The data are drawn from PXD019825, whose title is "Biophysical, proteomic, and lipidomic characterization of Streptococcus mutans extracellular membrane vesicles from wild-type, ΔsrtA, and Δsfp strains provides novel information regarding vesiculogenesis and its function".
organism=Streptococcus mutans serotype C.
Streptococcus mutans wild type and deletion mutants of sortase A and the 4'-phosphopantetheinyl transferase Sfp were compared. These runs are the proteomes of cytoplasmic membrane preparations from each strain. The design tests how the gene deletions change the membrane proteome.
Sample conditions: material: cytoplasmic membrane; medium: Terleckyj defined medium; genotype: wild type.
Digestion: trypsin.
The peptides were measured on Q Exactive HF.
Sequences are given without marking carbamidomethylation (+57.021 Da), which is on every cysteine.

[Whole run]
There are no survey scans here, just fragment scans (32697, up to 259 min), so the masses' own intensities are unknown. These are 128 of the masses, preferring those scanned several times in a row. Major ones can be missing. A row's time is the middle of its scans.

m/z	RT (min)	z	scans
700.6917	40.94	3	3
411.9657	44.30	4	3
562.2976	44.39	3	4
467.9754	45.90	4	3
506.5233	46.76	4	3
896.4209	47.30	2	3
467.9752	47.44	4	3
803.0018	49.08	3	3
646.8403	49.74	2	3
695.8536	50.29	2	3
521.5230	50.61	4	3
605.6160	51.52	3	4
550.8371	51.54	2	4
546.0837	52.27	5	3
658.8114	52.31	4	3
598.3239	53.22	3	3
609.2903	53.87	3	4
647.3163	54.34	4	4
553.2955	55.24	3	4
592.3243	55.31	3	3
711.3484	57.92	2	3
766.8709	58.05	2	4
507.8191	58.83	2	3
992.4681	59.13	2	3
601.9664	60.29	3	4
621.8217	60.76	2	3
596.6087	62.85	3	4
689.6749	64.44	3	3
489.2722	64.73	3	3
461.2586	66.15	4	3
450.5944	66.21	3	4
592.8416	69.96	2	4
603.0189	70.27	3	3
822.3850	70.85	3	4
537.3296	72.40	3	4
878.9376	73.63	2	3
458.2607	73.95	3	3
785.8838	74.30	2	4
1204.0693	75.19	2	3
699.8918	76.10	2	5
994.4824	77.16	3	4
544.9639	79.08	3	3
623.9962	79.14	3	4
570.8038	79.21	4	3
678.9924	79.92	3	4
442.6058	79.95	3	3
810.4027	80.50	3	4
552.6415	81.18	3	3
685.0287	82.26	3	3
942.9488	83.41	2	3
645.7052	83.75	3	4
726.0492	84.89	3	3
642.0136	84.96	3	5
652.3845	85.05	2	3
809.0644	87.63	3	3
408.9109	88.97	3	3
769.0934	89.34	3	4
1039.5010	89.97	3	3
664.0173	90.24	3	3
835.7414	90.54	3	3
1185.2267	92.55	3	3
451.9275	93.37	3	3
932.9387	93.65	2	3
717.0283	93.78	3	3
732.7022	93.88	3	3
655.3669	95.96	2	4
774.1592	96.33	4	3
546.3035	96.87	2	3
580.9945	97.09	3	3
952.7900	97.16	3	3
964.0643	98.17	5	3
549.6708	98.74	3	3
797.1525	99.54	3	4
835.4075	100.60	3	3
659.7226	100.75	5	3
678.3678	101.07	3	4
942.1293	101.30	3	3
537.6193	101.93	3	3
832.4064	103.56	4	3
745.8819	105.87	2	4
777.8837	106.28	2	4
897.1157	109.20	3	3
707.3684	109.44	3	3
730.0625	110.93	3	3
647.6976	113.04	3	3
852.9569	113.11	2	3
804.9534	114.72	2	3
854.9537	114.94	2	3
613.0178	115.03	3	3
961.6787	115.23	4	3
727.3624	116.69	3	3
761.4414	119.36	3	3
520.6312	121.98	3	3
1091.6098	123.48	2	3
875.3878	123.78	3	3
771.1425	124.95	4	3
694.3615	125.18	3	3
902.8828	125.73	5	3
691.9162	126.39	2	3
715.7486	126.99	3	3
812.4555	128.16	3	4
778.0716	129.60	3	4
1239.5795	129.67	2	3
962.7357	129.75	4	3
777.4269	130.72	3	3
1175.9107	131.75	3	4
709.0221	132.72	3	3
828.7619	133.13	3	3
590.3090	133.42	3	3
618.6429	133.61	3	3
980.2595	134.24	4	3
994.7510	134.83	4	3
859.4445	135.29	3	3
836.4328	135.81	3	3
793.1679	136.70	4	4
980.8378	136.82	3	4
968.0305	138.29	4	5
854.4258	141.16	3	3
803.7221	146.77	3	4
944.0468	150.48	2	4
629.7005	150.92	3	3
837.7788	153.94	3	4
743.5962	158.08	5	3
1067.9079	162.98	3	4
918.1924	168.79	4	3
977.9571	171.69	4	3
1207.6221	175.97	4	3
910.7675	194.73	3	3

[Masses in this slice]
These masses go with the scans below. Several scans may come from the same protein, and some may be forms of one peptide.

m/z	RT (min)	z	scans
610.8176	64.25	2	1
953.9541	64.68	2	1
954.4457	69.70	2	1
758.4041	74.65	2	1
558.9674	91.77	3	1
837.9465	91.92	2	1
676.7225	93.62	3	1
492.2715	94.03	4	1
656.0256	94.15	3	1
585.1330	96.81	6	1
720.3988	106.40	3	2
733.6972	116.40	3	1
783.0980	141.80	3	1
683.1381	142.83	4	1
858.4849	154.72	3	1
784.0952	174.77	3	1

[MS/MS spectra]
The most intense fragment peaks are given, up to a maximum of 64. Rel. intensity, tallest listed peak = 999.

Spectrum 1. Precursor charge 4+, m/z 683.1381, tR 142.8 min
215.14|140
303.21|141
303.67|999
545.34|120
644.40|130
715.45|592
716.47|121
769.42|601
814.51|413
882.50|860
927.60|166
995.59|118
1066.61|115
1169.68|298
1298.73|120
Ion assignments: 303.21 (y2) | 545.34 (y4) | 644.40 (y5) | 715.45 (y6) | 814.51 (y7) | 927.60 (y8) | 1169.68 (y10) | 1298.73 (y11) | 769.42 (b6) | 882.50 (b7) | 995.59 (b8) | 1066.61 (b9)
Top hit: LLRQEELLAAFFENQLVAVLEKR (secure, 99%)

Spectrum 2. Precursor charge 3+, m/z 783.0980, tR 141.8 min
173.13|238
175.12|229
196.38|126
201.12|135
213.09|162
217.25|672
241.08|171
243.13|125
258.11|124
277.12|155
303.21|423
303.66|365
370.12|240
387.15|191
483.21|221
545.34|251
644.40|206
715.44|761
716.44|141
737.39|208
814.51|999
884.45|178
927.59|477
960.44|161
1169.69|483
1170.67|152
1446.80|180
Against scan 1, this peptide measures about 382.25 Da lighter. The peaks in common include that scan's y2, y4, y5, y6, y7, y8 and y10.
Ion assignments: 175.12 (y1) | 303.21 (y2) | 545.34 (y4) | 644.40 (y5) | 715.44 (y6) | 814.51 (y7) | 927.59 (y8) | 1169.69 (y10) | 258.11 (b2) | 387.15 (b3) | 241.08 (b2-NH3) | 370.12 (b3-NH3) | 483.21 (b4-NH3) | 737.39 (b7-H2O) | 884.45 (b8-H2O) | 243.13 (internal-EL) | 277.12 (internal-FE)
Top hit: QEELLAAFFENQLVAVLEKR (probable, 90%)

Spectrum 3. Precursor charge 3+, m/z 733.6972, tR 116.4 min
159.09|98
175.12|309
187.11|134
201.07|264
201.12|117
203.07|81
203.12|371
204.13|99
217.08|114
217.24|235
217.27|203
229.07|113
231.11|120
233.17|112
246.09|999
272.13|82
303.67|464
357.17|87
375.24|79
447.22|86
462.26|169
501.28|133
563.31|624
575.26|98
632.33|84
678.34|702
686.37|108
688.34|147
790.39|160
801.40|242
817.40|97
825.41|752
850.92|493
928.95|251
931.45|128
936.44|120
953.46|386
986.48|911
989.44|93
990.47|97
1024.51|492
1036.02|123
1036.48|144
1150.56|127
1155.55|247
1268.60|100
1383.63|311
Ion assignments: 175.12 (y1) | 375.24 (y3) | 462.26 (y4) | 563.31 (y5) | 678.34 (y6) | 825.41 (y7) | 953.46 (y8) | 1024.51 (y9) | 1155.55 (y10) | 246.09 (b2) | 688.34 (b6) | 931.45 (b8) | 936.44 (y8-NH3) | 229.07 (b2-NH3) | 201.12 (internal-IS) | 217.08 (internal-SE)
Top hit: MNISEIKDLMAQFDTSSLR (secure, 99%)

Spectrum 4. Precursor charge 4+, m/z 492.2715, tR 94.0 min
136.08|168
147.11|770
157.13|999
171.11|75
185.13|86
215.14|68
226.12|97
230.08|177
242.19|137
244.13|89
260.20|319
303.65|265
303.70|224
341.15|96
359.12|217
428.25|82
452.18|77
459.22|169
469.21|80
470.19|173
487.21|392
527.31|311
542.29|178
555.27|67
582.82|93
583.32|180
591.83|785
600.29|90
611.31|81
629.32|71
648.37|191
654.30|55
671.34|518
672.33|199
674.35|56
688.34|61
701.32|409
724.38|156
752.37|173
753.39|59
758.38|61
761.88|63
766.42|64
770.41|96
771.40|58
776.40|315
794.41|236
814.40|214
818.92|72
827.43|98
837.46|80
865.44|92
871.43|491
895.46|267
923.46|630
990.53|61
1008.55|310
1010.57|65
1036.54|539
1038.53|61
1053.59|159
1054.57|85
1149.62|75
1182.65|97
Ion assignments: 147.11 (y1) | 260.20 (y2) | 527.31 (y8++) | 1182.65 (y9) | 591.83 (y9++) | 648.37 (y10++) | 827.43 (y13++) | 185.13 (b2) | 428.25 (b4) | 542.29 (b5) | 671.34 (b6) | 242.19 (y2-H2O) | 582.82 (y9-H2O++) | 583.32 (y9-NH3++) | 818.92 (y13-NH3++) | 654.30 (b6-NH3) | 895.46 (b8-H2O) | 771.40 (b13-H2O++) | 157.13 (a2) | 215.14 (internal-TI) | 230.08 (internal-DN) | 244.13 (internal-KD) | 359.12 (internal-DNE) | 487.21 (internal-KDNE)
Top hit: AIKDNEIETIREFFLK (secure, 99%)

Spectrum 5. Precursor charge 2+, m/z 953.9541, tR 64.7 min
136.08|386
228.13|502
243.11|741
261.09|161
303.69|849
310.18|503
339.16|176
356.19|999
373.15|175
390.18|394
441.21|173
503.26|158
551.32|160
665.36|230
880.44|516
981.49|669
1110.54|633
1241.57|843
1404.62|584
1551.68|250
Ion assignments: 310.18 (y2) | 551.32 (y5) | 665.36 (y6) | 880.44 (y8) | 981.49 (y9) | 1110.54 (y10) | 1241.57 (y11) | 1404.62 (y12) | 1551.68 (y13) | 228.13 (b2) | 356.19 (b3) | 503.26 (b4) | 339.16 (b3-NH3) | 243.11 (internal-NQ) | 261.09 (internal-ME) | 390.18 (internal-NQF) | 136.08 (imm(Y))
Top hit: INQFYMETSQNGAIYK (secure, 99%)

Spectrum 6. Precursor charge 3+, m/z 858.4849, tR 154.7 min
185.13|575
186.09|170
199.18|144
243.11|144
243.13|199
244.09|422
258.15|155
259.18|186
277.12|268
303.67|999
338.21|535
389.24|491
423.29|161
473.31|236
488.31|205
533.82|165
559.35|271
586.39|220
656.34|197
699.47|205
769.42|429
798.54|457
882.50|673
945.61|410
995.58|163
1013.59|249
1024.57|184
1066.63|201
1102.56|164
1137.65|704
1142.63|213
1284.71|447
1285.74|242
Against scan 1, the neutral mass is about 156.09 Da lighter. Recurring here: scan 1's b6, b7, b8 and b9. Shifted by that mass: that scan's y4 to 389.24 (y3 here), y5 to 488.31 (y4 here), y6 to 559.35 (y5 here), y10 to 1013.59 (y9 here), y11 to 1142.63 (y10 here).
Ion assignments: 389.24 (y3) | 488.31 (y4) | 559.35 (y5) | 1013.59 (y9) | 1142.63 (y10) | 769.42 (b6) | 882.50 (b7) | 995.58 (b8) | 1066.63 (b9) | 533.82 (b9++) | 1137.65 (b10) | 1284.71 (b11) | 258.15 (y2-H2O) | 199.18 (a2) | 185.13 (internal-LA) | 243.11 (internal-NQ) | 243.13 (internal-EL) | 244.09 (internal-EN) | 277.12 (internal-FE)
Top hit: LLRQEELLAAFFENQLVAVLEK (secure, 99%)

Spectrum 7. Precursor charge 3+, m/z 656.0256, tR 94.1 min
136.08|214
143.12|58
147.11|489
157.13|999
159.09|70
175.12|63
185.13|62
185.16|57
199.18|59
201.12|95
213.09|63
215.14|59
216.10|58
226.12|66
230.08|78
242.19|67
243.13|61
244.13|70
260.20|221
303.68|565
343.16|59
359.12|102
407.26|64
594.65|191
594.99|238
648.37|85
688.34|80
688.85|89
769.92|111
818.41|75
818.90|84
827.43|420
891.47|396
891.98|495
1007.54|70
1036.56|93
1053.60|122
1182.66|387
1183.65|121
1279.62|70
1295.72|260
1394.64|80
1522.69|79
Same neutral mass as scan 4, at another charge and at about the same time. Shared peaks include that scan's b2, y1, y2, y9, y10++ and y13++.
Ion assignments: 147.11 (y1) | 260.20 (y2) | 407.26 (y3) | 1053.60 (y8) | 1182.66 (y9) | 1295.72 (y10) | 648.37 (y10++) | 769.92 (y12++) | 827.43 (y13++) | 891.47 (y14++) | 594.65 (y14+++) | 185.13 (b2) | 242.19 (y2-H2O) | 1036.56 (y8-NH3) | 818.41 (y13-H2O++) | 818.90 (y13-NH3++) | 157.13 (a2) | 215.14 (internal-TI) | 230.08 (internal-DN) | 243.13 (internal-EI) | 244.13 (internal-KD) | 359.12 (internal-DNE) | 594.99 (y14+++ isotope) | 891.98 (y14++ isotope)
Top hit: AIKDNEIETIREFFLK (secure, 99%)

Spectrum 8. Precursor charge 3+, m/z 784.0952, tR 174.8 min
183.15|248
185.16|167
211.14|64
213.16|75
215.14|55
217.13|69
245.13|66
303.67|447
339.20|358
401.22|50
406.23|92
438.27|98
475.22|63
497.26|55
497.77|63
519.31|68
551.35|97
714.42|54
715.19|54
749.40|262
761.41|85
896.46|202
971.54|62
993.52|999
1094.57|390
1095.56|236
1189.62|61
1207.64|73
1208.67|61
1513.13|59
Ion assignments: 406.23 (y4) | 519.31 (y5) | 749.40 (y7) | 896.46 (y8) | 993.52 (y9) | 497.26 (y9++) | 1094.57 (y10) | 1207.64 (y11) | 1189.62 (y11-H2O) | 183.15 (internal-PI-CO) | 185.16 (internal-VL-CO) | 211.14 (internal-PI) | 213.16 (internal-VL) | 215.14 (internal-LT) | 217.13 (internal-PF-CO) | 245.13 (internal-PF) | 339.20 (internal-PIQ) | 401.22 (internal-WLT) | 438.27 (internal-PIQV) | 475.22 (internal-PFTE) | 551.35 (internal-PIQVL) | 714.42 (internal-PIQVLY)
Top hit: ATPIQVLYAWLTPFTEITSAK (probable, 90%)

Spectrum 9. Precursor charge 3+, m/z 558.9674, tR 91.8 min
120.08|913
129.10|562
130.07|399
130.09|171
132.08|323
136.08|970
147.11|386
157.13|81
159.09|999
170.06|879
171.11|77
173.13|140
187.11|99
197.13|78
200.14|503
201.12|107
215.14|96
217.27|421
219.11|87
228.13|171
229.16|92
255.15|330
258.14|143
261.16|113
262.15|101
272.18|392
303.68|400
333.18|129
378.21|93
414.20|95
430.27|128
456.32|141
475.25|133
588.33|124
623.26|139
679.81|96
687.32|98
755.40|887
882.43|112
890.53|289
Ion assignments: 147.11 (y1) | 430.27 (y4) | 755.40 (y7) | 378.21 (y7++) | 228.13 (b2) | 414.20 (b4) | 129.10 (y1-H2O) | 130.09 (y1-NH3) | 200.14 (a2) | 120.08 (imm(F))
Top hit: INADIFFVPNNPVSK (probable, 90%)

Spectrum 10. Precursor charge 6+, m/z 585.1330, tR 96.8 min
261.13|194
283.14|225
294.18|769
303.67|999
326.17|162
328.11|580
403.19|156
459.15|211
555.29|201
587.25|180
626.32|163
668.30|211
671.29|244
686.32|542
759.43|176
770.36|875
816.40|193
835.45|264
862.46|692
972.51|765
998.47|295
Ion assignments: 294.18 (y2) | 835.45 (y7) | 972.51 (y8) | 555.29 (y9++) | 862.46 (y15++) | 671.29 (b7) | 770.36 (b8) | 998.47 (b10) | 326.17 (internal-PEV) | 328.11 (internal-PDD) | 403.19 (internal-PYAA) | 459.15 (internal-PDDM) | 587.25 (internal-PDDMK) | 686.32 (internal-PDDMKV)
Top hit: GSGDKPEVVEVPDDMKVPYAAVIHHEAEVIFK (probable, 90%)

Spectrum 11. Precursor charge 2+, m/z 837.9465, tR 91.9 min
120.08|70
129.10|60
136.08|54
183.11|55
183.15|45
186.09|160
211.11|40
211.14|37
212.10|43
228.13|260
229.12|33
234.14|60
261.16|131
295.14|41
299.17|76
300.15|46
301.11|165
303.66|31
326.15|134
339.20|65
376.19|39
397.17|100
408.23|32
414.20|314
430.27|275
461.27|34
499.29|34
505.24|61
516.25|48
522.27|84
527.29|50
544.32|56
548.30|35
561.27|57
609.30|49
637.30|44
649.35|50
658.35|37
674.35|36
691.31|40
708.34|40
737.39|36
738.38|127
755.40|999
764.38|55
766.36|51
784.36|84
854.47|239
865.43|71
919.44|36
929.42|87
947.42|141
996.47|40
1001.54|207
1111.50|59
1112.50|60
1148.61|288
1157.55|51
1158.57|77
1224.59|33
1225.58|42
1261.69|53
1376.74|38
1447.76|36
The same neutral mass as scan 9, in a different charge state and at about the same time. Recurring here: that scan's b2, b4, y4 and y7.
Ion assignments: 234.14 (y2) | 430.27 (y4) | 658.35 (y6) | 755.40 (y7) | 854.47 (y8) | 1001.54 (y9) | 1148.61 (y10) | 1261.69 (y11) | 1447.76 (y13) | 228.13 (b2) | 299.17 (b3) | 414.20 (b4) | 527.29 (b5) | 674.35 (b6) | 129.10 (y1-H2O) | 737.39 (y7-H2O) | 738.38 (y7-NH3) | 211.11 (b2-NH3) | 397.17 (b4-NH3) | 186.09 (internal-NA) | 212.10 (internal-PN) | 229.12 (internal-DI) | 295.14 (internal-FF) | 300.15 (internal-ADI) | 301.11 (internal-NAD) | 326.15 (internal-PNN) | 376.19 (internal-DIF) | 408.23 (internal-IFF) | 522.27 (internal-PNNPV) | 609.30 (internal-PNNPVS) | 120.08 (imm(F))
Top hit: INADIFFVPNNPVSK (secure, 99%)

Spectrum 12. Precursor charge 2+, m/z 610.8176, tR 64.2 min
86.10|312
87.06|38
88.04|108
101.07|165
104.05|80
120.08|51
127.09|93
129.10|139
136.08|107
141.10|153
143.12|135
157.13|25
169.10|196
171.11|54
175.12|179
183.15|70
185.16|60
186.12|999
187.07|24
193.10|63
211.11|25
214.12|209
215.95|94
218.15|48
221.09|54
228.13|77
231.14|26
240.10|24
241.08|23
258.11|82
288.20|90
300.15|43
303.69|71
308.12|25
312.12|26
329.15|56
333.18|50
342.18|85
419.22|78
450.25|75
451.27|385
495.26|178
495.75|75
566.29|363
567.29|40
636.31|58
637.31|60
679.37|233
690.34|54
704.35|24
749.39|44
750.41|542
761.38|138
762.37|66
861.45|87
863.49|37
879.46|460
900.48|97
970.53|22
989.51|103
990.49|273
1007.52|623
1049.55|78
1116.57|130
Ion assignments: 175.12 (y1) | 288.20 (y2) | 451.27 (y3) | 566.29 (y4) | 679.37 (y5) | 750.41 (y6) | 879.46 (y7) | 1007.52 (y8) | 214.12 (b2) | 342.18 (b3) | 861.45 (y7-H2O) | 989.51 (y8-H2O) | 990.49 (y8-NH3) | 495.26 (y8-H2O++) | 495.75 (y8-NH3++) | 87.06 (a1) | 186.12 (a2) | 228.13 (internal-VQ) | 240.10 (internal-QE-H2O) | 258.11 (internal-QE) | 300.15 (internal-AID) | 329.15 (internal-QEA) | 86.10 (imm(L/I)) | 88.04 (imm(D)) | 101.07 (imm(Q)) | 136.08 (imm(Y))
Top hit: NVQEAIDYLR (secure, 99%)

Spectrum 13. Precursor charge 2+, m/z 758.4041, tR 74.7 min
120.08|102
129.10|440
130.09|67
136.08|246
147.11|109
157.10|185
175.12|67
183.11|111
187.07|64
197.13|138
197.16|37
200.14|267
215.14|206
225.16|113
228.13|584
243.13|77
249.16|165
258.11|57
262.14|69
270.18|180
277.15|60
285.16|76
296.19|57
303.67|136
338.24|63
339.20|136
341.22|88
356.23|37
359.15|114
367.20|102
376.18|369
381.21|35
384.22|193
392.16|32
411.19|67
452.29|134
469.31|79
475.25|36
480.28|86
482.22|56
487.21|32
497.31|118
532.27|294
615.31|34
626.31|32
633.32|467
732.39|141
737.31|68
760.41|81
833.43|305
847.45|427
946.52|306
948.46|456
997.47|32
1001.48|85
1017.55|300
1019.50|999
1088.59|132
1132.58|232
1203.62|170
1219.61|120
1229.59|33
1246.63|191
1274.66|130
Ion assignments: 147.11 (y1) | 262.14 (y2) | 376.18 (y3) | 475.25 (y4) | 532.27 (y5) | 633.32 (y6) | 732.39 (y7) | 833.43 (y8) | 948.46 (y9) | 1019.50 (y10) | 1132.58 (y11) | 1246.63 (y12) | 157.10 (b2) | 270.18 (b3) | 384.22 (b4) | 497.31 (b5) | 130.09 (y1-NH3) | 359.15 (y3-NH3) | 615.31 (y6-H2O) | 1001.48 (y10-H2O) | 1229.59 (y12-NH3) | 367.20 (b4-NH3) | 480.28 (b5-NH3) | 129.10 (a2) | 356.23 (a4) | 469.31 (a5) | 187.07 (internal-AD) | 200.14 (internal-LN-CO) | 228.13 (internal-LN) | 341.22 (internal-LNI)
Top hit: GVLNIADTVTGVNDK (secure, 99%)
Looks chimeric with: ELADAAVSTIEIER, 2+, precursor 758.90. Ions: 175.12 (y1) | 243.13 (b2) | 760.41 (y6) | 847.45 (y7) | 946.52 (y8) | 1017.55 (y9) | 1088.59 (y10) | 1203.62 (y11) | 1274.66 (y12)

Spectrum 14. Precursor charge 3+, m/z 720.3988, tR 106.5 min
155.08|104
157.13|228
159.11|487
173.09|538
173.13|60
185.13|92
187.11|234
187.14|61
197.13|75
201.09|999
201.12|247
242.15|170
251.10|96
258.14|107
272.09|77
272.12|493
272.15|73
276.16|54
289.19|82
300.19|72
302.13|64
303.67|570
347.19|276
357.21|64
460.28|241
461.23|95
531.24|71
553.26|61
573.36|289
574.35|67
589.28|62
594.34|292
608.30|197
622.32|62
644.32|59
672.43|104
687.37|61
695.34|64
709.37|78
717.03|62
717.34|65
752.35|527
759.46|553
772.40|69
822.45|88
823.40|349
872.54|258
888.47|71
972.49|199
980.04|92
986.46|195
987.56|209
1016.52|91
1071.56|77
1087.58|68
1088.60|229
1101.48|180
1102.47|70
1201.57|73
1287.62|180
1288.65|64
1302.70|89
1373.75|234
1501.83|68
Ion assignments: 276.16 (y2) | 347.19 (y3) | 460.28 (y4) | 987.56 (y9) | 1501.83 (y14) | 772.40 (b8) | 972.49 (b10) | 258.14 (y2-H2O)
Top hit: RTASAGLDLSQALTLAEIAEK via the M+1 peak (uncertain, 50%)

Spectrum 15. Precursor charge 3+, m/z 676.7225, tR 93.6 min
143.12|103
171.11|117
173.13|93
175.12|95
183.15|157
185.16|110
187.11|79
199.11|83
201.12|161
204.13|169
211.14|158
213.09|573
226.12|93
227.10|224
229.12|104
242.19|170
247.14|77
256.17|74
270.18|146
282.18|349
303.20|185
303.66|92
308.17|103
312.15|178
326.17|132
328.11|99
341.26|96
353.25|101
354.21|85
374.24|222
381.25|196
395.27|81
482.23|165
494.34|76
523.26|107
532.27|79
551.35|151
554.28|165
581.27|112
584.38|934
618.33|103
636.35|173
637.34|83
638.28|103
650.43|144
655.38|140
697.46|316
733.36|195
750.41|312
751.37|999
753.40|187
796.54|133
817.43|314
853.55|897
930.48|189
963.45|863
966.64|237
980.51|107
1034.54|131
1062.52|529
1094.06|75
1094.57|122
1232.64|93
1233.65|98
Ion assignments: 204.13 (y2) | 303.20 (y3) | 374.24 (y4) | 584.38 (y6) | 697.46 (y7) | 853.55 (y9) | 966.64 (y10) | 171.11 (b2) | 308.17 (b3) | 523.26 (b6) | 636.35 (b7) | 751.37 (b8) | 963.45 (b10) | 482.23 (b10++) | 1062.52 (b11) | 1232.64 (b13) | 187.11 (y2-NH3) | 618.33 (b7-H2O) | 733.36 (b8-H2O) | 143.12 (a2) | 183.15 (internal-LP-CO) | 201.12 (internal-LD-CO) | 211.14 (internal-LP) | 213.09 (internal-DP) | 229.12 (internal-LD) | 270.18 (internal-VIG) | 282.18 (internal-PIA) | 312.15 (internal-PDV) | 326.17 (internal-LDP) | 328.11 (internal-DPD) | 381.25 (internal-PIAV) | 395.27 (internal-LPIA)
Top hit: IGHGGTLDPDVIGVLPIAVGK (secure, 99%)

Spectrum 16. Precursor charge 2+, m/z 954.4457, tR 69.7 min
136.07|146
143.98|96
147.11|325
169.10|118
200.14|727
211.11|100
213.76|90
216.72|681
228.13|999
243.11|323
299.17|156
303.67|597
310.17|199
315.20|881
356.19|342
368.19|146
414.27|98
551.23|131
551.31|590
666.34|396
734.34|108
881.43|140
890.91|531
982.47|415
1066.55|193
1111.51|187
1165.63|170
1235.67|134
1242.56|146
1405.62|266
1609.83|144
Against scan 5, this peptide measures about 0.98 Da heavier. The peaks in common include scan 5's b2, b3, y2 and y5. Shifted by that mass: scan 5's y6 to 666.34, y8 to 881.43, y9 to 982.47, y10 to 1111.51, y12 to 1405.62.
Ion assignments: 147.11 (y1) | 310.17 (y2) | 551.31 (y5) | 666.34 (y6) | 881.43 (y8) | 982.47 (y9) | 1111.51 (y10) | 1405.62 (y12) | 228.13 (b2) | 356.19 (b3) | 1242.56 (b10) | 211.11 (b2-NH3) | 200.14 (a2) | 243.11 (internal-NQ) | 136.07 (imm(Y))
Top hit: INQFYMETSQN(deam)GAIYK (secure, 99%)

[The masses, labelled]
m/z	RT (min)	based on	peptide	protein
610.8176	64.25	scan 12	NVQEAIDYLR	PDZ domain-containing protein (A0AAX1K0X9)
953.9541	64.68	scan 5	INQFYMETSQNGAIYK	PDZ domain-containing protein (A0AAX1K0X9)
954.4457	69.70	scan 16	INQFYMETSQN(deam)GAIYK	PDZ domain-containing protein (A0AAX1K0X9)
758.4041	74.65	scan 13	GVLNIADTVTGVNDK	PDZ domain-containing protein (A0AAX1K0X9)
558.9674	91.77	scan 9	INADIFFVPNNPVSK	PDZ domain-containing protein (A0AAX1K0X9)
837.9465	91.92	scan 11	INADIFFVPNNPVSK	PDZ domain-containing protein (A0AAX1K0X9)
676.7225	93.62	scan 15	IGHGGTLDPDVIGVLPIAVGK	truB
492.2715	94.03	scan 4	AIKDNEIETIREFFLK	DUF1827 family protein (A0AAX1JZI8)
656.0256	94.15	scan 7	AIKDNEIETIREFFLK	DUF1827 family protein (A0AAX1JZI8)
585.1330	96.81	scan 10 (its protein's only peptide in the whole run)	GSGDKPEVVEVPDDMKVPYAAVIHHEAEVIFK	budA (rests on one peptide)
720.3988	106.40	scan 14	RTASAGLDLSQALTLAEIAEK via the M+1 peak (only a guess)	truB, if the peptide is right
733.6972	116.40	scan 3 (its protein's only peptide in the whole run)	MNISEIKDLMAQFDTSSLR	Biotin carboxyl carrier protein of acetyl-CoA carboxylase (A0AAX1K2A7) (rests on one peptide)
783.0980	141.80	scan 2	QEELLAAFFENQLVAVLEKR	truB
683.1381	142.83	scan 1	LLRQEELLAAFFENQLVAVLEKR	truB
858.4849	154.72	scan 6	LLRQEELLAAFFENQLVAVLEK	truB
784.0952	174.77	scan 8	ATPIQVLYAWLTPFTEITSAK	PDZ domain-containing protein (A0AAX1K0X9)

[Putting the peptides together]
- Scans 1, 2, 6 and 15: 4 peptides of tRNA pseudouridine synthase B (truB, Q8DU15). These scans cover residues 32-52 and 260-282 of its 293 residues. Scan 14 may belong here too.
- Scans 5, 8, 9, 11, 12, 13 and 16: 5 peptides of PDZ domain-containing protein (IGS65_005330, A0AAX1K0X9). These scans cover residues 68-88, 102-117, 146-160, 287-301 and 335-344 of its 346 residues.